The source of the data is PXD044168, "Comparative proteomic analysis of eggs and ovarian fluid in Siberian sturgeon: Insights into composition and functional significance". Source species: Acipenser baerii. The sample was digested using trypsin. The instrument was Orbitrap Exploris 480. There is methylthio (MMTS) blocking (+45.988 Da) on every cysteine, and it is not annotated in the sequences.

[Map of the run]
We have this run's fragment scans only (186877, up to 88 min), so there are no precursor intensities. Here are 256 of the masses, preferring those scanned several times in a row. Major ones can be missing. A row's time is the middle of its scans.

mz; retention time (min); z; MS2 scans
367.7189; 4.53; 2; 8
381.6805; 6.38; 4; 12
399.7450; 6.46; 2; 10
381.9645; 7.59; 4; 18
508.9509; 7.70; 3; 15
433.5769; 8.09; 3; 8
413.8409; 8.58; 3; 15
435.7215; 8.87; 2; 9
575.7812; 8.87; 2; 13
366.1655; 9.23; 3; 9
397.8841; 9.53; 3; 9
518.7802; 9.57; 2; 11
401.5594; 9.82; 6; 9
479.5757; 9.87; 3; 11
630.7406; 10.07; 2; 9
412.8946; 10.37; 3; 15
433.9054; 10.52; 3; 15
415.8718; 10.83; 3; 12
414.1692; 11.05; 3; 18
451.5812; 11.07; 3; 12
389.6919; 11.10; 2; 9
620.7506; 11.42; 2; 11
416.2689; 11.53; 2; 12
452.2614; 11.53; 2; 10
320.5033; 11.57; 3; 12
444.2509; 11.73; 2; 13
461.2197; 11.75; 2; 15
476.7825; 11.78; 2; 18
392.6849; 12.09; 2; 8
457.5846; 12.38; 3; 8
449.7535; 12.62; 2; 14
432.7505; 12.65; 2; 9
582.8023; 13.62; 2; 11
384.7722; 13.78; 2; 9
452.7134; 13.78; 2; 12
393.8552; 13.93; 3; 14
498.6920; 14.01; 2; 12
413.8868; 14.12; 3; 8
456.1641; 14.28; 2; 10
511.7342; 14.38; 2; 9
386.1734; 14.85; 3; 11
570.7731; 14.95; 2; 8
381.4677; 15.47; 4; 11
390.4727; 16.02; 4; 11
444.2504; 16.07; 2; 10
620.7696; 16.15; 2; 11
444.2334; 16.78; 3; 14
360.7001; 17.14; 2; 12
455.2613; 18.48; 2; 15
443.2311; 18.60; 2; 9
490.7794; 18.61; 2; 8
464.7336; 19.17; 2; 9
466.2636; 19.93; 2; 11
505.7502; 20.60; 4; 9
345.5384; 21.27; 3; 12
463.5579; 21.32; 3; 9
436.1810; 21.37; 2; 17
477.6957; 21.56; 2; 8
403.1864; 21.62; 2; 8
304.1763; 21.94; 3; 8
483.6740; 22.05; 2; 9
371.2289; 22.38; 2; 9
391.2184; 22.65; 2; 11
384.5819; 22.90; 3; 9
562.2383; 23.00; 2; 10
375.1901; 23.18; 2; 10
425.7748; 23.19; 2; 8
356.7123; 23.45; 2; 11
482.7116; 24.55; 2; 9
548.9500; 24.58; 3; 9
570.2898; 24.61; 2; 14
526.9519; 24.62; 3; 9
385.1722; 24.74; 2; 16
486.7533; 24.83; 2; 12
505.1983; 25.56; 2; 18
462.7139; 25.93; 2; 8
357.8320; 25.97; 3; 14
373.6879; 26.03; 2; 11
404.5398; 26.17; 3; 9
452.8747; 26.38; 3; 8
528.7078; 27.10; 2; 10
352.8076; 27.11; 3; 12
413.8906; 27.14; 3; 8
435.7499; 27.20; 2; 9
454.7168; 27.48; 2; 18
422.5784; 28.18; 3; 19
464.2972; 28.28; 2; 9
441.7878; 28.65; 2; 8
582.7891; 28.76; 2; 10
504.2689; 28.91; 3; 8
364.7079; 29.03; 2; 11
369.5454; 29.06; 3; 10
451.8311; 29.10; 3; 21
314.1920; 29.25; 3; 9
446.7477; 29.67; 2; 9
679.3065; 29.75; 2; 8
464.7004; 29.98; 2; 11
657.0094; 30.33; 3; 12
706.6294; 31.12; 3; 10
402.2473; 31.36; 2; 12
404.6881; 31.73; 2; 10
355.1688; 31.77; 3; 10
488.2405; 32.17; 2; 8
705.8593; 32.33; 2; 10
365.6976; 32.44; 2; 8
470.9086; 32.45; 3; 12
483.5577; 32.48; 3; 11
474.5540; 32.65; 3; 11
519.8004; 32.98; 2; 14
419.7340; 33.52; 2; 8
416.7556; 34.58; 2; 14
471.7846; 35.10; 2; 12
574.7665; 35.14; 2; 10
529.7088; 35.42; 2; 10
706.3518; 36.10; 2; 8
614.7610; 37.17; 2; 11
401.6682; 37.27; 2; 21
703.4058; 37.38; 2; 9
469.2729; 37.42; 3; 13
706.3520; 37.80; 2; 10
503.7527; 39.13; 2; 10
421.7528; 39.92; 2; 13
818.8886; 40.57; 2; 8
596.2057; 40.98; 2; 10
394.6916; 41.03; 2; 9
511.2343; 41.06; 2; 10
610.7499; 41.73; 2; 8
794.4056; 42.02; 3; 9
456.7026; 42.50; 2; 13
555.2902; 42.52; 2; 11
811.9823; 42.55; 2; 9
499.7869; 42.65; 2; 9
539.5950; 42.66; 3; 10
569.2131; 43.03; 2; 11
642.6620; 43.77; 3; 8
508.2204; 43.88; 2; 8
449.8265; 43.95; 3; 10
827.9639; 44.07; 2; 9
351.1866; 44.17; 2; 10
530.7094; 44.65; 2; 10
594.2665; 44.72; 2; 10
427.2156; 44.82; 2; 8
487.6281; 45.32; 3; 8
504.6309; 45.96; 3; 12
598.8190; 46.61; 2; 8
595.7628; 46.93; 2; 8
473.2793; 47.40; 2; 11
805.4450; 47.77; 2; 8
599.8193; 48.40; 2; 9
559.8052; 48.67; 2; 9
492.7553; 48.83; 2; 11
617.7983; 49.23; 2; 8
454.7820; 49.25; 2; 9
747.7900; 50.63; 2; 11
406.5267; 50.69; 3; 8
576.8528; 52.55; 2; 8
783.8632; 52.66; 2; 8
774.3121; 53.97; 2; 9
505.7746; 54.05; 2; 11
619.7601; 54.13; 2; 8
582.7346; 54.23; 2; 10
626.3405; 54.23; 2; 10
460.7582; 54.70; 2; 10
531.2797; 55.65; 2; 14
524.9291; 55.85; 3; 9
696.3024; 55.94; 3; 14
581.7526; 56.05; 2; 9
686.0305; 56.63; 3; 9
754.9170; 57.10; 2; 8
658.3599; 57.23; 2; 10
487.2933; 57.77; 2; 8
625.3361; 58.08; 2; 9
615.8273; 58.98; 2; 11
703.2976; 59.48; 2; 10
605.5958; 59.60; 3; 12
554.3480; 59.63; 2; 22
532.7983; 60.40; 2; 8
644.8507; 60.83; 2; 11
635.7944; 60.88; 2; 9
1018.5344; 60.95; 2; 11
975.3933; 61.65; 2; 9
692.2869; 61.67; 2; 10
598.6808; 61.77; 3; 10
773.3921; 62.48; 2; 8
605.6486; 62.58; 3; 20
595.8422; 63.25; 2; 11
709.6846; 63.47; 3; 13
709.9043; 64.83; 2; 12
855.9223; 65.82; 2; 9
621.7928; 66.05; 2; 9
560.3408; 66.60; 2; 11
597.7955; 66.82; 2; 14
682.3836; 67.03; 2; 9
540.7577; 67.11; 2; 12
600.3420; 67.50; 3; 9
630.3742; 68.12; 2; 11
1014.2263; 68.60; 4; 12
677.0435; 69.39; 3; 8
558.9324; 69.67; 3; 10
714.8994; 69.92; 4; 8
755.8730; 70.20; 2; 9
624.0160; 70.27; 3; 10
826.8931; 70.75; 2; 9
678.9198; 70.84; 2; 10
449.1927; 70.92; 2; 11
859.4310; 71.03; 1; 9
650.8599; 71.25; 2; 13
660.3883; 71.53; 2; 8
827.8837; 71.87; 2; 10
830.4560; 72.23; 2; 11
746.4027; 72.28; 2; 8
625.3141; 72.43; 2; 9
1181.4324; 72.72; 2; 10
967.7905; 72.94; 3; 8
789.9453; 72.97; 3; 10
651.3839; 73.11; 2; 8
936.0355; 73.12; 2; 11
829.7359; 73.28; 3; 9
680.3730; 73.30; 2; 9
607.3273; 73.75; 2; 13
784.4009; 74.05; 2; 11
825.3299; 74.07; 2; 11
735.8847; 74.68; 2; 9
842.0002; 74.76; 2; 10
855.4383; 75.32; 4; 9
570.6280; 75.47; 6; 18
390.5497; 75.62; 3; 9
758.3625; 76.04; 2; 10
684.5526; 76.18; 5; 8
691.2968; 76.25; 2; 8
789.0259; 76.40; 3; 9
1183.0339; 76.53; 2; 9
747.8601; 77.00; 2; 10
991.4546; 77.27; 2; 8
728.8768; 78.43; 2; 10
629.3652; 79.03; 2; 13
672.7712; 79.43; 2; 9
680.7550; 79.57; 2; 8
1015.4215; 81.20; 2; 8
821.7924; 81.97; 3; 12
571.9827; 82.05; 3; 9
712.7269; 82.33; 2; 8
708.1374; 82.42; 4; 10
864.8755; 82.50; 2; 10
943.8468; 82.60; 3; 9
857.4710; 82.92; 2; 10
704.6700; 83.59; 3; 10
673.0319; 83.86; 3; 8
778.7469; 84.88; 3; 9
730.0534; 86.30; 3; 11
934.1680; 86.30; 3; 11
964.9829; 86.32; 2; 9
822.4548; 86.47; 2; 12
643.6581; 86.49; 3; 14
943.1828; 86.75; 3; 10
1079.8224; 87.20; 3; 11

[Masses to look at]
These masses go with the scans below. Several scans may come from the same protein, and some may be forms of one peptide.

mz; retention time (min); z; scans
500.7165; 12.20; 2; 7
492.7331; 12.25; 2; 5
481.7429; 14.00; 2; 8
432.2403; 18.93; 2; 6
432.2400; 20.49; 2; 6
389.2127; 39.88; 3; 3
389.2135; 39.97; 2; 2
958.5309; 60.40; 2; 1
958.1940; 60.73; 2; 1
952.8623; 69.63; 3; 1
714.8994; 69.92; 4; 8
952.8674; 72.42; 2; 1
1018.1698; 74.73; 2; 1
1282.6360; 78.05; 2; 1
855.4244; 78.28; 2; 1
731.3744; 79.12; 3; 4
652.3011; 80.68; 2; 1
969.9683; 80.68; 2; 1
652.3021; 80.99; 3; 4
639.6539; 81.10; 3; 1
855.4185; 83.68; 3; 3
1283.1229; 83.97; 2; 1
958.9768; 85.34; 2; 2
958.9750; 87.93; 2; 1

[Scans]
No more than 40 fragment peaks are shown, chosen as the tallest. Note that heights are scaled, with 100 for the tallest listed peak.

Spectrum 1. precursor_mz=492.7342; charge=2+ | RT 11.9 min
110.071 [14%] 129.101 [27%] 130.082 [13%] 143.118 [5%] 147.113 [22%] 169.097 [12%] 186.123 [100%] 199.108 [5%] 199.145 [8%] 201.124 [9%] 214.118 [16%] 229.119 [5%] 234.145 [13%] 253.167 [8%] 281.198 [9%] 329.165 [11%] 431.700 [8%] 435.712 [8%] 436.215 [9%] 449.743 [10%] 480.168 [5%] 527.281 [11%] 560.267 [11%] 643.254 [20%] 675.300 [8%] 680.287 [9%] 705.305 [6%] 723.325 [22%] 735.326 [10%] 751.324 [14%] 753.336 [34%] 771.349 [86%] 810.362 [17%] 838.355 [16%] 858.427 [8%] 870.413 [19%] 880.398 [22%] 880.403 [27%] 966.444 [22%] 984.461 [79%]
First choice: NVEDLSASK and a sodium ion in place of a proton (+21.982 Da), position not fixed by the fragments [0.90]
Protein: Vitellogenin (EOD39_12989, A0A662YPP2, Acipenser ruthenus)
Matched peaks: y1-H2O (129.101), y1 (147.113), a2 (186.123), internal-LS (201.124), b2 (214.118), internal-VE (229.119), y2 (234.145), y8²⁺ (435.712), y8²⁺+i (436.215), b4 (480.168), b6 (680.287), a7 (723.325), b7 (751.324), y7-H2O (753.336), y7 (771.349), a8 (810.362), b8 (838.355), y8 (870.413), p (984.461)

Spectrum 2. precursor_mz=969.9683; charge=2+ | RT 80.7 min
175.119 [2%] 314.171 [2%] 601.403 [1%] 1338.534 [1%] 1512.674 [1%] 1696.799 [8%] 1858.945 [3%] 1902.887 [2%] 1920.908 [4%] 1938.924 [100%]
First choice: LEALPCQQEEELLSLR + a sodium ion in place of a proton (+21.982 Da) (site open) [0.40]
Protein: Vitellogenin (EOD39_12989, A0A662YPP2, Acipenser ruthenus), if the peptide is right
Matched peaks: y1 (175.119), b3 (314.171), y5 (601.403), b11 (1338.534), y12 (1512.674), y14 (1696.799), p (1938.924)

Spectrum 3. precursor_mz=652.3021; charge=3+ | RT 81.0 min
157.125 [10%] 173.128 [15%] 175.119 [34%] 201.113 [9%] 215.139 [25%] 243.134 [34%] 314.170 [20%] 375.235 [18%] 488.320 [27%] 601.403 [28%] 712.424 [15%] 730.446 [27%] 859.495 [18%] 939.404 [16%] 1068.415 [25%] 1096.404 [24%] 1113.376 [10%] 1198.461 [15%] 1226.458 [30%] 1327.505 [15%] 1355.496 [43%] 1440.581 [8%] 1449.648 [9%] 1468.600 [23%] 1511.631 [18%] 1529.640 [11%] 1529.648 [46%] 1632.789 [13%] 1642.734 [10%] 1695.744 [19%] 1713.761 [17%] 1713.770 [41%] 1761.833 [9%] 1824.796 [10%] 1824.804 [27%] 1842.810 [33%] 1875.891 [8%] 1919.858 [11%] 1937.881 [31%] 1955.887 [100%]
First choice: no peptide assigned

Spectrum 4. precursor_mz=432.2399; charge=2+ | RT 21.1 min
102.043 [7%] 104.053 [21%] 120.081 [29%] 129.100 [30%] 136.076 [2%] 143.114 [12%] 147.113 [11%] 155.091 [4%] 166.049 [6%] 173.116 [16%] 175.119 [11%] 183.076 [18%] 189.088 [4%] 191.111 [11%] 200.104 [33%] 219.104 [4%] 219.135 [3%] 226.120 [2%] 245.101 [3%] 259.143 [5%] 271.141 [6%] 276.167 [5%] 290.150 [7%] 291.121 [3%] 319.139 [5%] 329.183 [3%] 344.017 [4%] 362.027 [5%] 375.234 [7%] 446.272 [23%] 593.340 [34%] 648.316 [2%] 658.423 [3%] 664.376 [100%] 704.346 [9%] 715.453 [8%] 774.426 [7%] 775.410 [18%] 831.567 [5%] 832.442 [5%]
First choice: AQAFAVTR [0.99]
Protein: Vitellogenin (EOD39_12989, A0A662YPP2, Acipenser ruthenus)
Matched peaks: imm F (120.081), y1 (175.119), b2-NH3 (183.076), b2 (200.104), y2-NH3 (259.143), b3 (271.141), y2 (276.167), internal-AFA (290.150), y3 (375.234), y4 (446.272), y5 (593.340), y6 (664.376), y7-H2O (774.426), y7-NH3 (775.410)

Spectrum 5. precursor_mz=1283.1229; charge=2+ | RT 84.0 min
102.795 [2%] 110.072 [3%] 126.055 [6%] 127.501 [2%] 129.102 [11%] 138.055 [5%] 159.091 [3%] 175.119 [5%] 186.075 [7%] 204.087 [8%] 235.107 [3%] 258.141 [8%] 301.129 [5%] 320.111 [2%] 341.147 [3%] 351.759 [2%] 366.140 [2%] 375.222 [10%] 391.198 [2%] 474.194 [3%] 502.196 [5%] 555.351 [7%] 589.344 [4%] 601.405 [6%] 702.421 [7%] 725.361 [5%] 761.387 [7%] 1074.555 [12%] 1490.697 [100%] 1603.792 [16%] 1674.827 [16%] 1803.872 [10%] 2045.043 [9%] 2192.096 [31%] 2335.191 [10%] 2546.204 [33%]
First choice: EQN[Deamidated]FKLEALPCQQEEELLSLR at M+1 [0.65]; alternatively EQ[Deamidated]NFKLEALPCQQEEELLSLR at M+1 [0.20]
Protein: Vitellogenin (EOD39_12989, A0A662YPP2, Acipenser ruthenus)
Matched peaks, taking the likeliest candidate: y1 (175.119), internal-N[Deamidated]FK (391.198), b4-H2O (502.196), y5 (601.405), b6 (761.387), b9 (1074.555), y12 (1490.697), y13 (1603.792), y14 (1674.827), y15 (1803.872), y17 (2045.043), y18 (2192.096)

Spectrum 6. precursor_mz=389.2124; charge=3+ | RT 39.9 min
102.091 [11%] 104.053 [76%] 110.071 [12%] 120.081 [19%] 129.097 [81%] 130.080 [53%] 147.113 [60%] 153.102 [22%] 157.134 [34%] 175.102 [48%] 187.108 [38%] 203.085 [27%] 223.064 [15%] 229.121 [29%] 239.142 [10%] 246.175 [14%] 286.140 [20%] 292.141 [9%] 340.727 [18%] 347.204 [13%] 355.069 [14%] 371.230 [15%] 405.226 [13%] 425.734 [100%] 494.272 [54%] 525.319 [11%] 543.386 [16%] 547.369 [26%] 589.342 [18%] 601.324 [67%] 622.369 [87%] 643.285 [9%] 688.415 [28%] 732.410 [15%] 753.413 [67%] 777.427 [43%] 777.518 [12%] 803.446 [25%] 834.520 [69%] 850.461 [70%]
First choice: MAIPMKFTAR [0.99]
Protein: Vitellogenin (EOD39_12989, A0A662YPP2, Acipenser ruthenus)
Matched peaks: imm M (104.053), imm F (120.081), b2 (203.085), y3 (347.204), y7²⁺ (425.734), y4 (494.272), y5 (622.369), y6 (753.413), y7 (850.461)

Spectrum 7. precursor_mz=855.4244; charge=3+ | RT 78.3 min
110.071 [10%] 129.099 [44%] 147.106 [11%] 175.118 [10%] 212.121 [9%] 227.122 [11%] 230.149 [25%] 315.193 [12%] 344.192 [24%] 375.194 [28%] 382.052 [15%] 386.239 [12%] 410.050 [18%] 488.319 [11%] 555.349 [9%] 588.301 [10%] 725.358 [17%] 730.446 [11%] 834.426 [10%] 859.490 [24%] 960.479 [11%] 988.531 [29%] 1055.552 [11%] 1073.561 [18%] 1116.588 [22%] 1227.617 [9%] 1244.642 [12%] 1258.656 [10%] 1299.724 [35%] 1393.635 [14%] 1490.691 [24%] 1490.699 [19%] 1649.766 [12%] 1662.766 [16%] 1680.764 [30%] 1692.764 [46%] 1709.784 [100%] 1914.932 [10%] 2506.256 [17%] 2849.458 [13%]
First choice: EQNFKLEALPCQQEEELLSLR at M+1 [0.99]
Protein: Vitellogenin (EOD39_12989, A0A662YPP2, Acipenser ruthenus)
Matched peaks: y1 (175.118), y4 (488.319), y6 (730.446), y7 (859.490), b8 (960.479), y8 (988.531), b9-H2O (1055.552), b9 (1073.561), y9 (1116.588), y10-NH3 (1227.617), y10 (1244.642), y11 (1393.635), y12 (1490.699)

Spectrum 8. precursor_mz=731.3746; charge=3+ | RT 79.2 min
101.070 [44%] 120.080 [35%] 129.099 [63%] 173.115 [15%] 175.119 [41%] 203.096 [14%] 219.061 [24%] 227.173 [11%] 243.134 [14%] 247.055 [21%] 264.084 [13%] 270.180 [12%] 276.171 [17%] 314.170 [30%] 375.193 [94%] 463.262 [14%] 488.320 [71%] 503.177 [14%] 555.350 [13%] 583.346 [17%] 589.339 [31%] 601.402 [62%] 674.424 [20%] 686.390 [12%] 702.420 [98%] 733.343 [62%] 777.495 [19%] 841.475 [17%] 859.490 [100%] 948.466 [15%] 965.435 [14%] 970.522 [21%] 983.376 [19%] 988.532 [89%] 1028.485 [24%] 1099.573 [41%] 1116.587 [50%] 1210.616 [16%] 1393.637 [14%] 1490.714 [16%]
First choice: FKLEALPCQQEEELLSLR [0.99]
Protein: Vitellogenin (EOD39_12989, A0A662YPP2, Acipenser ruthenus)
Matched peaks: imm Q (101.070), imm F (120.080), y1 (175.119), internal-PC-CO (219.061), internal-LE (243.134), internal-PC (247.055), b2 (276.171), internal-LEA (314.170), y4 (488.320), internal-PCQQ (503.177), b5 (589.339), y5 (601.402), a6 (674.424), b6 (702.420), y7-H2O (841.475), y7 (859.490), b8 (948.466), y8-H2O (970.522), y8 (988.532), y9-NH3 (1099.573), y9 (1116.587), y11 (1393.637), y12 (1490.714)

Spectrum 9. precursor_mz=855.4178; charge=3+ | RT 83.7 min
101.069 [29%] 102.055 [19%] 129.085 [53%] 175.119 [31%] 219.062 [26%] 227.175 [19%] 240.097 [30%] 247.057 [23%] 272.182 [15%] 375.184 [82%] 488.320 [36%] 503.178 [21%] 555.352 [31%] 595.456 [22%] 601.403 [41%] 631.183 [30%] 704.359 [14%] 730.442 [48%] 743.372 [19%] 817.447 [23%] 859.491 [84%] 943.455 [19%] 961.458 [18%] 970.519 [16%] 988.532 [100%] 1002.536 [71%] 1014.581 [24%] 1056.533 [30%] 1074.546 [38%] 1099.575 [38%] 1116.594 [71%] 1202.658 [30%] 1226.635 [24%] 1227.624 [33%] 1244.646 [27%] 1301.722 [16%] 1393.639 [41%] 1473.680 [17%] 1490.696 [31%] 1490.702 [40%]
Against scan 8, the neutral mass is about 372.13 Da heavier. Recurring here: scan 8's y1, y4, y5, y7, y8, y9, y11 and y12. Shifted by that mass: scan 8's b5 to 961.458 (b8 here), b6 to 1074.546 (b9 here).
First choice: EQN[Deamidated]FKLEALPCQQEEELLSLR [0.85]; alternatively EQ[Deamidated]NFKLEALPCQQEEELLSLR [0.05]
Protein: Vitellogenin (EOD39_12989, A0A662YPP2, Acipenser ruthenus)
Matched peaks, taking the likeliest candidate: imm Q (101.069), a1 (102.055), y1 (175.119), internal-PC-CO (219.062), internal-LL (227.175), b2-H2O (240.097), internal-PC (247.057), y4 (488.320), b4-NH3 (503.178), y5 (601.403), y6 (730.442), b6-H2O (743.372), y7 (859.491), b8-H2O (943.455), b8 (961.458), y8-H2O (970.519), y8 (988.532), b9-H2O (1056.533), b9 (1074.546), y9-NH3 (1099.575), y9 (1116.594), y10-H2O (1226.635), y10-NH3 (1227.624), y10 (1244.646), y11 (1393.639), y12-NH3 (1473.680), y12 (1490.696)

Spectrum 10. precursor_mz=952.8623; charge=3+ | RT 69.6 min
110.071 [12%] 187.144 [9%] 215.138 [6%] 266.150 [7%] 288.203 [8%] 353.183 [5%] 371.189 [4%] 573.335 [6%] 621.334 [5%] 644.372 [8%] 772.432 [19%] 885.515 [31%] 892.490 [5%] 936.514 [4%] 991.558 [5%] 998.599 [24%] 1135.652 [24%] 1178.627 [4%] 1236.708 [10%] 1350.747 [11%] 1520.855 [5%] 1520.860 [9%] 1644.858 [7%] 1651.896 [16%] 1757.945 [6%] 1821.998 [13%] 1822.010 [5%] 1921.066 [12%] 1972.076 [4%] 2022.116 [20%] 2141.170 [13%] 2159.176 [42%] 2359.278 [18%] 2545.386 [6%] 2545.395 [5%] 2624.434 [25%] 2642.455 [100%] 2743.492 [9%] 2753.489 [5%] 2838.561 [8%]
First choice: LTPSVSIHTVAVMGINTHLIQAGVELR [0.99]
Protein: Vitellogenin (EOD39_12989, A0A662YPP2, Acipenser ruthenus)
Matched peaks: imm H (110.071), a2 (187.144), b2 (215.138), y2 (288.203), y5 (573.335), internal-PSVSIH (621.334), y6 (644.372), y7 (772.432), y8 (885.515), b9 (936.514), y9 (998.599), y10 (1135.652), y11 (1236.708), y12 (1350.747), y14 (1520.855), y15 (1651.896), y17 (1821.998), y18 (1921.066), b19 (1972.076), y19 (2022.116), y20-H2O (2141.170), y20 (2159.176), y22 (2359.278), y24 (2545.395), y25-H2O (2624.434), y25 (2642.455), y26 (2743.492)

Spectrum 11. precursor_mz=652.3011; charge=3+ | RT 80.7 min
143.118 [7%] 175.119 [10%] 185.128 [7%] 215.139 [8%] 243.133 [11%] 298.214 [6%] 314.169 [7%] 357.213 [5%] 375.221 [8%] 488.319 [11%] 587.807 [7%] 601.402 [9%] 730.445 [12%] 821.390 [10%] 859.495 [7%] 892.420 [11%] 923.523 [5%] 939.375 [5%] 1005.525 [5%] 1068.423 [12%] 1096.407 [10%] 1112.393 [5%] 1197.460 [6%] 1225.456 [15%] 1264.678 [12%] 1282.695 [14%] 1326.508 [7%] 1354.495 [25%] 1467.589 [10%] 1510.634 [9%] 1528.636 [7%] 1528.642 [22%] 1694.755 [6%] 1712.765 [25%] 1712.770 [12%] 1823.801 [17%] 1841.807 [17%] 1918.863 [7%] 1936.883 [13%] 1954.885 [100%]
Against scan 8, the neutral mass is about 237.22 Da lighter. Recurring here: that scan's y1, y4, y5 and y7.
First choice: LEALPCQQEEELLSLR + a calcium ion in place of two protons (+37.947 Da) (site open) [0.90]
Protein: Vitellogenin (EOD39_12989, A0A662YPP2, Acipenser ruthenus)
Matched peaks: y1 (175.119), internal-AL (185.128), a2 (215.139), b2 (243.133), b3 (314.169), y6-NH3²⁺ (357.213), y4 (488.319), y5 (601.402), y6 (730.445), y7 (859.495), b9 (1096.407), a10 (1197.460), b10 (1225.456), a11 (1326.508), b11 (1354.495), b12 (1467.589), y12-H2O (1510.634), y12 (1528.642), y14-H2O (1694.755), y14 (1712.765), y15-H2O (1823.801), y15 (1841.807), p (1954.885)

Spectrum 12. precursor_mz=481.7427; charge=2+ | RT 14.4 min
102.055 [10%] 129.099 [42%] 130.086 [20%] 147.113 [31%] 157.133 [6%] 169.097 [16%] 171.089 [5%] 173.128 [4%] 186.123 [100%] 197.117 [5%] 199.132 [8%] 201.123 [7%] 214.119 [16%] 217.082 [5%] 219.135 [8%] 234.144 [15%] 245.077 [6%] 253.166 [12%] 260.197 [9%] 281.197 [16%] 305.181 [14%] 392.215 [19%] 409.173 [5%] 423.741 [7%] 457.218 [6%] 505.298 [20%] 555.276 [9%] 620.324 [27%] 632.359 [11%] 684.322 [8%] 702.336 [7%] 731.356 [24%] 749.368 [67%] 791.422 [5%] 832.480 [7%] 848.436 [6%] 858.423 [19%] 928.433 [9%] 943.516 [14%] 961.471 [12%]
Relative to scan 1, this peptide measures about 21.98 Da lighter. The peaks in common include scan 1's b2, y1 and y2. Moved by the same mass: scan 1's y7 to 749.368, y8 to 848.436.
First choice: NVEDLSASK [0.99]
Protein: Vitellogenin (EOD39_12989, A0A662YPP2, Acipenser ruthenus)
Matched peaks: imm E (102.055), y1-NH3 (130.086), y1 (147.113), internal-LS-CO (173.128), a2 (186.123), internal-LS (201.123), b2 (214.119), internal-ED-CO (217.082), y2 (234.144), internal-ED (245.077), y3 (305.181), y4 (392.215), y5 (505.298), y6 (620.324), y7-H2O (731.356), y7 (749.368), y8 (848.436)

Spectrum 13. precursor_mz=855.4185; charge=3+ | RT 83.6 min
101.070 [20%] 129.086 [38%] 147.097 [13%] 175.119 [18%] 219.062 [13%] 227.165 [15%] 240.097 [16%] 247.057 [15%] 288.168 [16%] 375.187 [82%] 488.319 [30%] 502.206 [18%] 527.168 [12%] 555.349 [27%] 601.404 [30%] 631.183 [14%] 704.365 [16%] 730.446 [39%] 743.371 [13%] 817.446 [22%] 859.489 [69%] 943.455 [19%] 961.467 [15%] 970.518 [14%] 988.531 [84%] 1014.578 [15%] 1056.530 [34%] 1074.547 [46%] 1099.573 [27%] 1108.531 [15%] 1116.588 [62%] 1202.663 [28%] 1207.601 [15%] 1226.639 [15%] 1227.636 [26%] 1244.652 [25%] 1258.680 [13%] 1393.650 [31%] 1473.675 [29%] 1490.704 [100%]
Same precursor as scan 9 and at about the same time. The peaks in common include that scan's y5, y6, y7, y8, y9, y10, y11 and y12.
First choice: EQN[Deamidated]FKLEALPCQQEEELLSLR [0.90]
Protein: Vitellogenin (EOD39_12989, A0A662YPP2, Acipenser ruthenus)
Matched peaks: imm Q (101.070), y1 (175.119), internal-PC-CO (219.062), b2-H2O (240.097), internal-PC (247.057), y4 (488.319), y5 (601.404), y6 (730.446), b6-H2O (743.371), y7 (859.489), b8-H2O (943.455), b8 (961.467), y8-H2O (970.518), y8 (988.531), b9-H2O (1056.530), b9 (1074.547), y9-NH3 (1099.573), y9 (1116.588), y10-H2O (1226.639), y10 (1244.652), y11 (1393.650), y12-NH3 (1473.675), y12 (1490.704)

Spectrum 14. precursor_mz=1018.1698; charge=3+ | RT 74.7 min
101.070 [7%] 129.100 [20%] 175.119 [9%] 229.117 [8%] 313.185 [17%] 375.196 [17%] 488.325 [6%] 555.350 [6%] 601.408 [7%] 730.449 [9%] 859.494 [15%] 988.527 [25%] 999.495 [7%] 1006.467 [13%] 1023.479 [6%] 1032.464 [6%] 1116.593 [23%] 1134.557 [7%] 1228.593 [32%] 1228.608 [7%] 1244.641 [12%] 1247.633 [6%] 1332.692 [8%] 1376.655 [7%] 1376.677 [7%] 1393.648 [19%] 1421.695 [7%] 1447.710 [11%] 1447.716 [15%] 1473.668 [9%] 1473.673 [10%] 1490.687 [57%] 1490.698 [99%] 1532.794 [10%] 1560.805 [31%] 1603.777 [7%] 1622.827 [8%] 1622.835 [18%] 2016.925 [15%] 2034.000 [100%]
First choice: IDMKEQNFKLEALPCQQEEELLSLR at M+2 [0.99]
Protein: Vitellogenin (EOD39_12989, A0A662YPP2, Acipenser ruthenus)
Matched peaks: imm Q (101.070), y1 (175.119), b2 (229.117), y4 (488.325), y5 (601.408), y6 (730.449), y7 (859.494), y8 (988.527), b8 (1006.467), b17-NH3²⁺ (1023.479), y9 (1116.593), b9 (1134.557), y10 (1244.641), b10 (1247.633), b11 (1376.677), y11 (1393.648), b12 (1447.716), y12-NH3 (1473.673), y12 (1490.698), b13 (1560.805), y13 (1603.777)

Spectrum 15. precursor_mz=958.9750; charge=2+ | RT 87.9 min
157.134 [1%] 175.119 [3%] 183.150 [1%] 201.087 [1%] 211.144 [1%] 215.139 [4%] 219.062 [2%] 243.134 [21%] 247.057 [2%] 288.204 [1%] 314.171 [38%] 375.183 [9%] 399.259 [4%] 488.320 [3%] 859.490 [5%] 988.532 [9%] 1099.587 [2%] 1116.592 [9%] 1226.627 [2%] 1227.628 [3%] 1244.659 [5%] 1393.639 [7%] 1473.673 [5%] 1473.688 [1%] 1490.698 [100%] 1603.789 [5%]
Relative to scan 11, the neutral mass is about 37.95 Da lighter. The peaks in common include scan 11's b2, b3, y1, y4 and y7. Moved by the same mass: that scan's y12 to 1490.698.
First choice: LEALPCQQEEELLSLR [0.99]
Protein: Vitellogenin (EOD39_12989, A0A662YPP2, Acipenser ruthenus)
Matched peaks: y1 (175.119), internal-LP-CO (183.150), internal-EA (201.087), internal-LP (211.144), a2 (215.139), internal-PC-CO (219.062), b2 (243.134), internal-PC (247.057), y2 (288.204), b3 (314.171), y4 (488.320), y7 (859.490), y8 (988.532), y9 (1116.592), y10-H2O (1226.627), y10-NH3 (1227.628), y10 (1244.659), y11 (1393.639), y12-NH3 (1473.673), y12 (1490.698), y13 (1603.789)

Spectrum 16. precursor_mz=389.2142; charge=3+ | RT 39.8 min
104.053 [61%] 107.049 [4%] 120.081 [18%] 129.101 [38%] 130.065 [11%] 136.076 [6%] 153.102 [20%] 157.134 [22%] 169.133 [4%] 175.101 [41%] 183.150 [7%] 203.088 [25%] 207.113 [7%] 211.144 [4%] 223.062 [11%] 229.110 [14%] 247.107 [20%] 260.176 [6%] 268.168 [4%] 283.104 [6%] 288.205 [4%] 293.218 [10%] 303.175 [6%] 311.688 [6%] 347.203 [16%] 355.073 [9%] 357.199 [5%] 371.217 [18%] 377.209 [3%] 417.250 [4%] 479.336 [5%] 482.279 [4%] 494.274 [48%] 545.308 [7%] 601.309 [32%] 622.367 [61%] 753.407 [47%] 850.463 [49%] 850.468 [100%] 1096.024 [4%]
Same precursor as scan 6 and at about the same time. Recurring here: that scan's b2, y3, y4, y5, y6 and y7.
First choice: MAIPMKFTAR [0.90]
Protein: Vitellogenin (EOD39_12989, A0A662YPP2, Acipenser ruthenus)
Matched peaks: imm M (104.053), imm F (120.081), internal-IP-CO (183.150), b2 (203.088), internal-IP (211.144), y5-NH3²⁺ (303.175), y5²⁺ (311.688), y3 (347.203), internal-PMK (357.199), y6²⁺ (377.209), y8²⁺ (482.279), y4 (494.274), y5 (622.367), y6 (753.407), y7 (850.463)

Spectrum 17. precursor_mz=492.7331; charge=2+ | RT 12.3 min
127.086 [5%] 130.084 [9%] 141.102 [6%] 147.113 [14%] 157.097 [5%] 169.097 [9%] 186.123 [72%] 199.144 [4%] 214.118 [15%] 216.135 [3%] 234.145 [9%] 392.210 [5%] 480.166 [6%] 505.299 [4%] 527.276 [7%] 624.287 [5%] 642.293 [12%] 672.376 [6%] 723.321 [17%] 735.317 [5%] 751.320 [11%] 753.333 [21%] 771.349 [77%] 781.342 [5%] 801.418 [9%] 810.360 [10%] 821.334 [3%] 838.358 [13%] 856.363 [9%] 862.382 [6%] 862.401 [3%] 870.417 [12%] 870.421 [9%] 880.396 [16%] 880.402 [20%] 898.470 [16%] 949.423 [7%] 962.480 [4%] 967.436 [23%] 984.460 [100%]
Same precursor as scan 1 and at about the same time. A modification may sit on another residue here, which would move the fragments between the two sites. Recurring here: that scan's b2, b4, b7, b8, y1, y2, y7 and y8.
First choice: NVEDLSASK + a sodium ion in place of a proton (+21.982 Da) (site open) [0.90]
Protein: Vitellogenin (EOD39_12989, A0A662YPP2, Acipenser ruthenus)
Matched peaks: y1-NH3 (130.084), y1 (147.113), a2 (186.123), b2 (214.118), y2-H2O (216.135), y2 (234.145), y4 (392.210), b4 (480.166), y5 (505.299), b7 (751.320), y7-H2O (753.333), y7 (771.349), a8 (810.360), b8-NH3 (821.334), b8 (838.358), y8 (870.417), p (984.460)

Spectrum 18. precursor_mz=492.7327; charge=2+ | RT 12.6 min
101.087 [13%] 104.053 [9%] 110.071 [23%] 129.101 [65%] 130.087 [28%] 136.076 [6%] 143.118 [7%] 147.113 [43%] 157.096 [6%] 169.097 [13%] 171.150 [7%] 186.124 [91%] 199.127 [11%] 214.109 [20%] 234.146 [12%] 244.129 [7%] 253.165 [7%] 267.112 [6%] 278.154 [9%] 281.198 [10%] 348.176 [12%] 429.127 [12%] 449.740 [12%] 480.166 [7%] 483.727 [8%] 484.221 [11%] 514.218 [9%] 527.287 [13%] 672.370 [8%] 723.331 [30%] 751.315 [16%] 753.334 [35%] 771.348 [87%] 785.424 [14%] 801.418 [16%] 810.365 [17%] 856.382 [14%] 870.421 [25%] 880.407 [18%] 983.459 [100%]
Same precursor as scan 17 and at about the same time. Shared peaks include scan 17's b4, b7, y1, y2, y7 and y8.
First choice: NVEDLSASK and a sodium ion in place of a proton (+21.982 Da), position not fixed by the fragments [0.90]
Protein: Vitellogenin (EOD39_12989, A0A662YPP2, Acipenser ruthenus)
Matched peaks: y1-H2O (129.101), y1-NH3 (130.087), y1 (147.113), a2 (186.124), y2 (234.146), b4 (480.166), p-H2O²⁺ (483.727), p-NH3²⁺ (484.221), a7 (723.331), b7 (751.315), y7-H2O (753.334), y7 (771.348), y8 (870.421)

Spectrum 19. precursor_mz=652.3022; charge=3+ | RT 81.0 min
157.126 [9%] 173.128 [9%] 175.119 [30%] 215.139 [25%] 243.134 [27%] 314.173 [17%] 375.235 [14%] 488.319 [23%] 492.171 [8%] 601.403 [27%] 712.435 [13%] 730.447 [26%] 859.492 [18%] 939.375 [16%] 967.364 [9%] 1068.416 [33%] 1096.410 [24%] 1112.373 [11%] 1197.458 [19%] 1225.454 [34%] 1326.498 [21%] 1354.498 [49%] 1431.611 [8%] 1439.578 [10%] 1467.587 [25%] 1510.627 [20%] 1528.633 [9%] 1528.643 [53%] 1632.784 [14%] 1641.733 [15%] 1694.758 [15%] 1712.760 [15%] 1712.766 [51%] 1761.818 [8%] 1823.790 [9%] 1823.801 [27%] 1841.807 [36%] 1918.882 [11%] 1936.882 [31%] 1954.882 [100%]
Same precursor as scan 11 and at about the same time. Recurring here: that scan's y1, y4, y5, y6, y7, y12, y14 and y15.
First choice: LEALPCQQEEELLSLR, carrying a calcium ion in place of two protons (+37.947 Da) at an undetermined site [0.90]
Protein: Vitellogenin (EOD39_12989, A0A662YPP2, Acipenser ruthenus)
Matched peaks: y1 (175.119), a2 (215.139), b2 (243.134), b3 (314.173), y3 (375.235), y4 (488.319), y5 (601.403), y6-H2O (712.435), y6 (730.447), y7 (859.492), a9 (1068.416), b9 (1096.410), a10 (1197.458), b10 (1225.454), a11 (1326.498), b11 (1354.498), a12 (1439.578), b12 (1467.587), y12-H2O (1510.627), y12 (1528.643), y13 (1641.733), y14-H2O (1694.758), y14 (1712.766), y15-H2O (1823.801), y15 (1841.807), p (1954.882)

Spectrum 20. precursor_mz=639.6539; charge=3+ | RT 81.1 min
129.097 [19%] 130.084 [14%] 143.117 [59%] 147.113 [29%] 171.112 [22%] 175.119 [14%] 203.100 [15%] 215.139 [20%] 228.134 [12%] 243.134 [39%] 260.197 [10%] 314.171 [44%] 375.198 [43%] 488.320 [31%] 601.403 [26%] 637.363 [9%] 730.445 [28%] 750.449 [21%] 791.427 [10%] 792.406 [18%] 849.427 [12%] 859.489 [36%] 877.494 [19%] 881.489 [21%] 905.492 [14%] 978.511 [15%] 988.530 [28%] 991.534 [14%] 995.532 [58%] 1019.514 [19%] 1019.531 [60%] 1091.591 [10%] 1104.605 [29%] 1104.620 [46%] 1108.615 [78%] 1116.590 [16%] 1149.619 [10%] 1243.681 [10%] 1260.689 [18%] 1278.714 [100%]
Same neutral mass as scan 15, at another charge, but 7 min earlier. Shared peaks include scan 15's b2, b3, y1, y4, y7, y8 and y9.
First choice: LEALPCQQEEELLSLR [0.99]
Protein: Vitellogenin (EOD39_12989, A0A662YPP2, Acipenser ruthenus)
Matched peaks: y1 (175.119), a2 (215.139), b2 (243.134), b3 (314.171), y4 (488.320), y5 (601.403), y6 (730.445), y7 (859.489), y8 (988.530), y9 (1116.590)

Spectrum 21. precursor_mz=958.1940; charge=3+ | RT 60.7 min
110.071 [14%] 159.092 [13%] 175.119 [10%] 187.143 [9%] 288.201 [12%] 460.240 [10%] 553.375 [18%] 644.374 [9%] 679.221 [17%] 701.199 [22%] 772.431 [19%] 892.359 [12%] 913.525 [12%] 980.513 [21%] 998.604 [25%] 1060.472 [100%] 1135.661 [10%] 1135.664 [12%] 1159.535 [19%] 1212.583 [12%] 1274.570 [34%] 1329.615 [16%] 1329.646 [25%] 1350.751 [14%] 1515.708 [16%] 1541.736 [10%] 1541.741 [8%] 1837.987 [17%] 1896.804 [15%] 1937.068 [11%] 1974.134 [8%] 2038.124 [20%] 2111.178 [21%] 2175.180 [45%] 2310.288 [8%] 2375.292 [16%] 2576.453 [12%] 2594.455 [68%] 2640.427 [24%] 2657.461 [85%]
Relative to scan 10, this peptide measures about 16.00 Da heavier. Shared peaks include scan 10's y2, y6, y7, y9, y10 and y12. Moved by the same mass: that scan's y17 to 1837.987, y18 to 1937.068, y19 to 2038.124, y20 to 2175.180, y22 to 2375.292.
First choice: LTPSVSIHTVAVM[Oxidation]GINTHLIQAGVELR [0.90]
Protein: Vitellogenin (EOD39_12989, A0A662YPP2, Acipenser ruthenus)
Matched peaks: imm H (110.071), y1 (175.119), a2 (187.143), y2 (288.201), y6 (644.374), y7 (772.431), y9 (998.604), y10 (1135.661), y12 (1350.751), y17 (1837.987), y18 (1937.068), y19 (2038.124), y20-CH4SO (2111.178), y20 (2175.180), y22 (2375.292), y25-CH4SO (2594.455), y25-H2O (2640.427)

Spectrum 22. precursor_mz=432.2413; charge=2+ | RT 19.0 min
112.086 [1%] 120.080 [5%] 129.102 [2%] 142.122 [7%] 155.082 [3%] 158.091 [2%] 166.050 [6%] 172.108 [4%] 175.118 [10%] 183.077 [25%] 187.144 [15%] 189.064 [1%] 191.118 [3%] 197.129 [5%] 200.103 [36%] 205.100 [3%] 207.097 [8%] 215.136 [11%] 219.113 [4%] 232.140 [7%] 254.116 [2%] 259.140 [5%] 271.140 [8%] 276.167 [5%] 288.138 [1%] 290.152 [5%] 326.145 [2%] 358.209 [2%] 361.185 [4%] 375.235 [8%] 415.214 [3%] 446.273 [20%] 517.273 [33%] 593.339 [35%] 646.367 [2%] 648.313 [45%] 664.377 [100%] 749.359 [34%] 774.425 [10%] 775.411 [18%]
Same precursor as scan 4, but 2 min earlier. The peaks in common include that scan's b2, b3, y1, y2, y3, y4, y5 and y6.
First choice: AQAFAVTR [0.99]
Protein: Vitellogenin (EOD39_12989, A0A662YPP2, Acipenser ruthenus)
Matched peaks: imm R-NH3 (112.086), imm F (120.080), y1-NH3 (158.091), a2 (172.108), y1 (175.118), b2-NH3 (183.077), internal-AF-CO (191.118), b2 (200.103), internal-AF (219.113), b3-NH3 (254.116), y2-NH3 (259.140), b3 (271.140), y2 (276.167), internal-AFA (290.152), y3-NH3 (358.209), y3 (375.235), y4 (446.273), y5 (593.339), y6-H2O (646.367), y6 (664.377), y7-H2O (774.425), y7-NH3 (775.411)

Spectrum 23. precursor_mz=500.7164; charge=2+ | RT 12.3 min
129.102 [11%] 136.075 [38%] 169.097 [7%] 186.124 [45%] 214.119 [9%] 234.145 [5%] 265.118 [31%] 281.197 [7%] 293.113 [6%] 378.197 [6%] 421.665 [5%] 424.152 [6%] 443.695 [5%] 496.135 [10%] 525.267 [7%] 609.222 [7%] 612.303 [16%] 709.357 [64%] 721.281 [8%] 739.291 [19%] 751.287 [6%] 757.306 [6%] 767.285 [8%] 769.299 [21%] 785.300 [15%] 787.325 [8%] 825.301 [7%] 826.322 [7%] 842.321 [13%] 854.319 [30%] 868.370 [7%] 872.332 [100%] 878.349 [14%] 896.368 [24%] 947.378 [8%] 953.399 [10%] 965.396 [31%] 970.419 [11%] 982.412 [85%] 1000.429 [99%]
Compared with scan 12, the neutral mass is about 37.95 Da heavier. Recurring here: that scan's b2 and y2. Shifted by that mass: scan 12's y7 to 787.325.
First choice: NVEDLSASK plus a calcium ion in place of two protons (+37.947 Da), site not determined [0.90]
Protein: Vitellogenin (EOD39_12989, A0A662YPP2, Acipenser ruthenus)
Matched peaks: y1-H2O (129.102), a2 (186.124), b2 (214.119), y2 (234.145), y8²⁺ (443.695), b4 (496.135), b5 (609.222), a7 (739.291), b7 (767.285), y7-H2O (769.299), y7 (787.325), a8 (826.322), b8 (854.319), y8-H2O (868.370), p (1000.429)

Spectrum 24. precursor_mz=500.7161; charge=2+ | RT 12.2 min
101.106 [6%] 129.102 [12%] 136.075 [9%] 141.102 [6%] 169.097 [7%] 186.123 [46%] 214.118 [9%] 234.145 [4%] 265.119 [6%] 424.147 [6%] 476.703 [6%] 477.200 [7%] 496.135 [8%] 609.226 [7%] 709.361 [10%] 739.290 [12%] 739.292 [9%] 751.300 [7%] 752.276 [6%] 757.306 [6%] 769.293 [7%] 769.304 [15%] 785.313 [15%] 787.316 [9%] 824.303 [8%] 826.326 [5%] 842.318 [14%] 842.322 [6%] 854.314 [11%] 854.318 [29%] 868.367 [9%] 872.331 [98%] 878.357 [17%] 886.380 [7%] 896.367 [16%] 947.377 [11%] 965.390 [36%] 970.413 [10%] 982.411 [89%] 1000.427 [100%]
Same precursor as scan 23 and at about the same time. A modification may sit on another residue here, which would move the fragments between the two sites. Shared peaks include scan 23's b2, b4, b5, b8, y2 and y7.
First choice: NVEDLSASK + a calcium ion in place of two protons (+37.947 Da) (site open) [0.90]
Protein: Vitellogenin (EOD39_12989, A0A662YPP2, Acipenser ruthenus)
Matched peaks: imm K (101.106), y1-H2O (129.102), a2 (186.123), b2 (214.118), y2 (234.145), b4 (496.135), b5 (609.226), y7-H2O (769.304), y7 (787.316), a8 (826.326), b8 (854.318), y8-H2O (868.367), y8 (886.380), p (1000.427)

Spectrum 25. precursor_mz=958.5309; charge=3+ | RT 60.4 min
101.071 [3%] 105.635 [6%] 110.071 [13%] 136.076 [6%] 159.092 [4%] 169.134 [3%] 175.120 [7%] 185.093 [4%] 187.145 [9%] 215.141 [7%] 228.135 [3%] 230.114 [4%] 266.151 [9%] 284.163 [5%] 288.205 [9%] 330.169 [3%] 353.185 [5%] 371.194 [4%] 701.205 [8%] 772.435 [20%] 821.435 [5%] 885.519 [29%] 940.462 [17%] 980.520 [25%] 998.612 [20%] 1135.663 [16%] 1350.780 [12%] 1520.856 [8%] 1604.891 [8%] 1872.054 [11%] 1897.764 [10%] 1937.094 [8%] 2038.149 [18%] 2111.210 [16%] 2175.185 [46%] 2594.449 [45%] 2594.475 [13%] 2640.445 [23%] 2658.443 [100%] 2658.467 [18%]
First choice: LTPSVSIHTVAVM[Oxidation]GINTHLIQAGVELR at M+1 [0.90]
Protein: Vitellogenin (EOD39_12989, A0A662YPP2, Acipenser ruthenus)
Matched peaks: imm Q (101.071), imm H (110.071), y1 (175.120), internal-PS (185.093), a2 (187.145), b2 (215.141), internal-IN (228.135), internal-PSV-H2O (266.151), internal-PSV (284.163), y2 (288.205), internal-PSVS (371.194), y7 (772.435), y8 (885.519), y9 (998.612), y10 (1135.663), y14 (1520.856), y18 (1937.094), y19 (2038.149), y20 (2175.185), y25-CH4SO (2594.449), y25-H2O (2640.445), y25 (2658.443)

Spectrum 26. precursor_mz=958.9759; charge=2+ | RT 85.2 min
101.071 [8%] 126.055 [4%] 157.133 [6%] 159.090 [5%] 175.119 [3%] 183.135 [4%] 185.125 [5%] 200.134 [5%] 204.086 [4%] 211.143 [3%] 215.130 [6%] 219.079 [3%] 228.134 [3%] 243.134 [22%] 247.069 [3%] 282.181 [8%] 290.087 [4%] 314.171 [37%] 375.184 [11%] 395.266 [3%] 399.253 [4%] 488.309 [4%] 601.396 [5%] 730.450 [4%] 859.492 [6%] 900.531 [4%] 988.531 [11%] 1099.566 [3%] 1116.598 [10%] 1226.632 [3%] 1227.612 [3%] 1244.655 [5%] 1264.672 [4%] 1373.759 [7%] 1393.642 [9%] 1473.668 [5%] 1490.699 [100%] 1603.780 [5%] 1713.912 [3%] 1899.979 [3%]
The same precursor as scan 15, but 3 min earlier. Shared peaks include that scan's y1, y7, y8, y9, y10, y11, y12 and y13.
First choice: LEALPCQQEEELLSLR [0.99]
Protein: Vitellogenin (EOD39_12989, A0A662YPP2, Acipenser ruthenus)
Matched peaks: imm Q (101.071), y1 (175.119), internal-LP (211.143), b2 (243.134), internal-ALP (282.181), b3 (314.171), y5 (601.396), y6 (730.450), y7 (859.492), y8 (988.531), y9-NH3 (1099.566), y9 (1116.598), y10-H2O (1226.632), y10-NH3 (1227.612), y10 (1244.655), y11 (1393.642), y12-NH3 (1473.668), y12 (1490.699), y13 (1603.780)

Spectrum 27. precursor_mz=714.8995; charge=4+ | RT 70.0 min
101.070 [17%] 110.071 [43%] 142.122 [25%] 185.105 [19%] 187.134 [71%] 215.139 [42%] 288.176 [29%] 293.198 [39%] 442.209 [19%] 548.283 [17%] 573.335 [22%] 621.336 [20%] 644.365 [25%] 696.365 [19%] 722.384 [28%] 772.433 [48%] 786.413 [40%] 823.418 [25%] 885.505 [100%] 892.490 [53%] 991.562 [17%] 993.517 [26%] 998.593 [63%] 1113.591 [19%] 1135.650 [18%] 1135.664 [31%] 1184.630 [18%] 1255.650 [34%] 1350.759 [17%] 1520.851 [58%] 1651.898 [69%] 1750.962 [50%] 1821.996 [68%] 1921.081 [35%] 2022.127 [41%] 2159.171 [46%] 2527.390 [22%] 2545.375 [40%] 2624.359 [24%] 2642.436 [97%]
The same neutral mass as scan 10, in a different charge state and at about the same time. Recurring here: scan 10's y14, y15, y17, y18, y19, y20, y24 and y25.
First choice: LTPSVSIHTVAVMGINTHLIQAGVELR [0.99]
Protein: Vitellogenin (EOD39_12989, A0A662YPP2, Acipenser ruthenus)
Matched peaks: imm Q (101.070), imm H (110.071), b2 (215.139), y5 (573.335), internal-PSVSIH (621.336), y6 (644.365), y7 (772.433), y8 (885.505), y9 (998.593), y10 (1135.664), y12 (1350.759), y14 (1520.851), y15 (1651.898), y16 (1750.962), y17 (1821.996), y18 (1921.081), y19 (2022.127), y20 (2159.171), y24-H2O (2527.390), y24 (2545.375), y25 (2642.436)

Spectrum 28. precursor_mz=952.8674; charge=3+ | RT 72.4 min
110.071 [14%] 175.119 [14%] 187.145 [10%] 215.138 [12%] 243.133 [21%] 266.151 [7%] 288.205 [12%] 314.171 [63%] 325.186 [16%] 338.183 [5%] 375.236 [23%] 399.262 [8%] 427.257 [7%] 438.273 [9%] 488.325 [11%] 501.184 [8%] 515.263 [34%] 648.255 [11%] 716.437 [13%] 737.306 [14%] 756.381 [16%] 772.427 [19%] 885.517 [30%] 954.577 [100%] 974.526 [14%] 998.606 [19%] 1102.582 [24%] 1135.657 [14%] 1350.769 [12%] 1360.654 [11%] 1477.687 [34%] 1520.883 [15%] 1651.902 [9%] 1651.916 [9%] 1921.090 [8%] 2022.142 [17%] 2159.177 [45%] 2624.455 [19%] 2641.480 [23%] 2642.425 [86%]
Same neutral mass as scan 27, in a different charge state, but 2 min later. Recurring here: that scan's y10, y12, y14, y15, y18, y19, y20 and y25.
First choice: LTPSVSIHTVAVMGINTHLIQAGVELR [0.99]
Protein: Vitellogenin (EOD39_12989, A0A662YPP2, Acipenser ruthenus)
Matched peaks: imm H (110.071), y1 (175.119), a2 (187.145), b2 (215.138), internal-EL (243.133), y2 (288.205), y6-NH3²⁺ (314.171), internal-SIH (338.183), y7 (772.427), y8 (885.517), y9 (998.606), y10 (1135.657), y12 (1350.769), y14 (1520.883), y15 (1651.902), y18 (1921.090), y19 (2022.142), y20 (2159.177), y25-H2O (2624.455), y25 (2642.425)

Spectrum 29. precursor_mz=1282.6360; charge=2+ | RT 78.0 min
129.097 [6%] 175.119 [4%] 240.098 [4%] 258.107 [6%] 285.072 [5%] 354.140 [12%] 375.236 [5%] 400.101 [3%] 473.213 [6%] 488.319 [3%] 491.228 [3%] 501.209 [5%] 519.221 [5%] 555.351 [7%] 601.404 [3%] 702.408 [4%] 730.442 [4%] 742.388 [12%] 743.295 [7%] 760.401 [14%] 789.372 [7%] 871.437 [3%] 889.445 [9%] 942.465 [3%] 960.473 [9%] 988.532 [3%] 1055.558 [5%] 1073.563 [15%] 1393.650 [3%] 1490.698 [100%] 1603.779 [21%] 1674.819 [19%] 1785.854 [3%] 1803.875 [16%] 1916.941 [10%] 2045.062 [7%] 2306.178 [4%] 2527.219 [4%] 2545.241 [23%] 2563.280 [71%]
First choice: EQNFKLEALPCQQEEELLSLR at M+1 [0.99]
Protein: Vitellogenin (EOD39_12989, A0A662YPP2, Acipenser ruthenus)
Matched peaks: y1 (175.119), b2-H2O (240.098), b2 (258.107), b3-H2O (354.140), y3 (375.236), y4 (488.319), a4 (491.228), b4-H2O (501.209), b4 (519.221), y5 (601.404), y6 (730.442), b6-H2O (742.388), b6 (760.401), b7-H2O (871.437), b7 (889.445), b8-H2O (942.465), b8 (960.473), y8 (988.532), b9-H2O (1055.558), b9 (1073.563), y11 (1393.650), y12 (1490.698), y13 (1603.779), y14 (1674.819), y15-H2O (1785.854), y15 (1803.875), y16 (1916.941), y17 (2045.062), y19 (2306.178)

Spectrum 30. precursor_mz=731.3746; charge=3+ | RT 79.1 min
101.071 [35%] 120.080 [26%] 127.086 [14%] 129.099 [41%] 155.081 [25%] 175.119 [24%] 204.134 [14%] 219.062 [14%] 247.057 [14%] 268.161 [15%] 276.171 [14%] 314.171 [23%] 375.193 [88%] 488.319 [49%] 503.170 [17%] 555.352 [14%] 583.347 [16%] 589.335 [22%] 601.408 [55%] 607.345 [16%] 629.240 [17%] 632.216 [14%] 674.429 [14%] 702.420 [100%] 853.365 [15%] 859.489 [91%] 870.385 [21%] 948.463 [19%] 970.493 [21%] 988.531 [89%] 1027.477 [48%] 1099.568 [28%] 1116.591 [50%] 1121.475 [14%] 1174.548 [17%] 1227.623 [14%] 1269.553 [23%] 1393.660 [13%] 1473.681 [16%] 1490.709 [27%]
The same precursor as scan 8 and at about the same time. Shared peaks include scan 8's b8, y1, y4, y5, y7, y8, y9 and y12.
First choice: FKLEALPCQQEEELLSLR [0.99]
Protein: Vitellogenin (EOD39_12989, A0A662YPP2, Acipenser ruthenus)
Matched peaks: imm Q (101.071), imm F (120.080), y1 (175.119), internal-PC-CO (219.062), internal-PC (247.057), b2 (276.171), internal-LEA (314.171), y4 (488.319), b5 (589.335), y5 (601.408), internal-PCQQE (632.216), b6 (702.420), y7 (859.489), b8 (948.463), y8 (988.531), y9-NH3 (1099.568), y9 (1116.591), y10-NH3 (1227.623), y12-NH3 (1473.681), y12 (1490.709)

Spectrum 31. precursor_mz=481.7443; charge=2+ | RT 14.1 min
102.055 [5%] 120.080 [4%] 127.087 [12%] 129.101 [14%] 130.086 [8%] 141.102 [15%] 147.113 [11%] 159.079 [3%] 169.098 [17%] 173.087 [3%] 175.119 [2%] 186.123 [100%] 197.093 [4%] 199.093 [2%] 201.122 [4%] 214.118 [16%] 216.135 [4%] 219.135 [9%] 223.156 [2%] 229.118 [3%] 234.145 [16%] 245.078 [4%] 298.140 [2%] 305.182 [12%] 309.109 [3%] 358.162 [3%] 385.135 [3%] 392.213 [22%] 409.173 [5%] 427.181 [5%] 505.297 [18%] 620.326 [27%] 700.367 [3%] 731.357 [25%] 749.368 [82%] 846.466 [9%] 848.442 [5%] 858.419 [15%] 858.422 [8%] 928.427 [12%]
The same precursor as scan 12 and at about the same time. The peaks in common include that scan's y1, y2, y3, y4, y5, y6, y7 and y8.
First choice: NVEDLSASK [0.99]
Protein: Vitellogenin (EOD39_12989, A0A662YPP2, Acipenser ruthenus)
Matched peaks: imm E (102.055), y1-H2O (129.101), y1-NH3 (130.086), y1 (147.113), a2 (186.123), b2-NH3 (197.093), internal-LS (201.122), b2 (214.118), y2-H2O (216.135), internal-VE (229.118), y2 (234.145), internal-ED (245.078), y3 (305.182), internal-EDL (358.162), y4 (392.213), y5 (505.297), y6 (620.326), y7-H2O (731.357), y7 (749.368), y8 (848.442)

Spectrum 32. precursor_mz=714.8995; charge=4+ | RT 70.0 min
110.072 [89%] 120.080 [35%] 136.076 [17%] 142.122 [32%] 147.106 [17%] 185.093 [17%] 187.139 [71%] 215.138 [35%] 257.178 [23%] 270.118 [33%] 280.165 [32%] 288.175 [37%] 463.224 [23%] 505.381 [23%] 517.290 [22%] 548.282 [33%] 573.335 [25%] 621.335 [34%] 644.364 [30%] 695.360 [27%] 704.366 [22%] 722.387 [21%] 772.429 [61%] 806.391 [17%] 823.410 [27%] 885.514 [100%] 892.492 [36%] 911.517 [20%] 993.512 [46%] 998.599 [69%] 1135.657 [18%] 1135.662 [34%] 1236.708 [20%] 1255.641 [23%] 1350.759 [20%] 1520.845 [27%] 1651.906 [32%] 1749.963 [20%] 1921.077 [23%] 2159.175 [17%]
Same precursor as scan 27 and at about the same time. Shared peaks include scan 27's y8, y9, y10, y12, y14, y15, y18 and y20.
First choice: LTPSVSIHTVAVMGINTHLIQAGVELR [0.99]
Protein: Vitellogenin (EOD39_12989, A0A662YPP2, Acipenser ruthenus)
Matched peaks: imm H (110.072), internal-PS (185.093), b2 (215.138), y5 (573.335), internal-PSVSIH (621.335), y6 (644.364), y7 (772.429), y8 (885.514), y17²⁺ (911.517), y9 (998.599), y10 (1135.657), y11 (1236.708), y12 (1350.759), y14 (1520.845), y15 (1651.906), y18 (1921.077), y20 (2159.175)

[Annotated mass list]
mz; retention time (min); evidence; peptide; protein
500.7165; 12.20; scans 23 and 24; NVEDLSASK and a calcium ion in place of two protons (+37.947 Da), position not fixed by the fragments; Vitellogenin (A0A662YPP2)
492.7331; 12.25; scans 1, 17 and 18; NVEDLSASK, carrying a sodium ion in place of a proton (+21.982 Da) at an undetermined site; Vitellogenin (A0A662YPP2)
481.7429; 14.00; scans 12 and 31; NVEDLSASK; Vitellogenin (A0A662YPP2)
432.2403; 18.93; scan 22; AQAFAVTR; Vitellogenin (A0A662YPP2)
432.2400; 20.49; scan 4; AQAFAVTR; Vitellogenin (A0A662YPP2)
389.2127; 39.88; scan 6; MAIPMKFTAR; Vitellogenin (A0A662YPP2)
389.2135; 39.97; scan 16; MAIPMKFTAR; Vitellogenin (A0A662YPP2)
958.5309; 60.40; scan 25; LTPSVSIHTVAVM[Oxidation]GINTHLIQAGVELR at M+1; Vitellogenin (A0A662YPP2)
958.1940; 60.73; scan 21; LTPSVSIHTVAVM[Oxidation]GINTHLIQAGVELR; Vitellogenin (A0A662YPP2)
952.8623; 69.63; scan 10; LTPSVSIHTVAVMGINTHLIQAGVELR; Vitellogenin (A0A662YPP2)
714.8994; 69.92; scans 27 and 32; LTPSVSIHTVAVMGINTHLIQAGVELR; Vitellogenin (A0A662YPP2)
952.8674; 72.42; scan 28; LTPSVSIHTVAVMGINTHLIQAGVELR; Vitellogenin (A0A662YPP2)
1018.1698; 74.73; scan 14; IDMKEQNFKLEALPCQQEEELLSLR at M+2; Vitellogenin (A0A662YPP2)
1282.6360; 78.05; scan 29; EQNFKLEALPCQQEEELLSLR at M+1; Vitellogenin (A0A662YPP2)
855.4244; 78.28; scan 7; EQNFKLEALPCQQEEELLSLR at M+1; Vitellogenin (A0A662YPP2)
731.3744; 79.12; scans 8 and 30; FKLEALPCQQEEELLSLR; Vitellogenin (A0A662YPP2)
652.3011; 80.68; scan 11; LEALPCQQEEELLSLR, carrying a calcium ion in place of two protons (+37.947 Da) at an undetermined site; Vitellogenin (A0A662YPP2)
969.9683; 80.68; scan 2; LEALPCQQEEELLSLR, carrying a sodium ion in place of a proton (+21.982 Da) at an undetermined site (only a guess); Vitellogenin (A0A662YPP2), if the peptide is right
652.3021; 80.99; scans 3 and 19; LEALPCQQEEELLSLR and a calcium ion in place of two protons (+37.947 Da), position not fixed by the fragments; Vitellogenin (A0A662YPP2)
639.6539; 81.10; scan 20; LEALPCQQEEELLSLR; Vitellogenin (A0A662YPP2)
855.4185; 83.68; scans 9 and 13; EQN[Deamidated]FKLEALPCQQEEELLSLR; Vitellogenin (A0A662YPP2)
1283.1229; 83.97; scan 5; EQN[Deamidated]FKLEALPCQQEEELLSLR at M+1 (uncertain); Vitellogenin (A0A662YPP2)
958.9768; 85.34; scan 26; LEALPCQQEEELLSLR; Vitellogenin (A0A662YPP2)
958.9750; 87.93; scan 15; LEALPCQQEEELLSLR; Vitellogenin (A0A662YPP2)

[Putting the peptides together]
- Scans 1, 4, 5, 6, 7, 8, 9, 10, 11, 12, 13, 14, 15, 16, 17, 18, 19, 20, 21, 22, 23, 24, 25, 26, 27, 28, 29, 30, 31 and 32: 8 peptides of Vitellogenin (EOD39_12989, A0A662YPP2, Acipenser ruthenus). These scans cover residues 841-867 and 872-923 of its 1635 residues. Scan 2 may belong here too.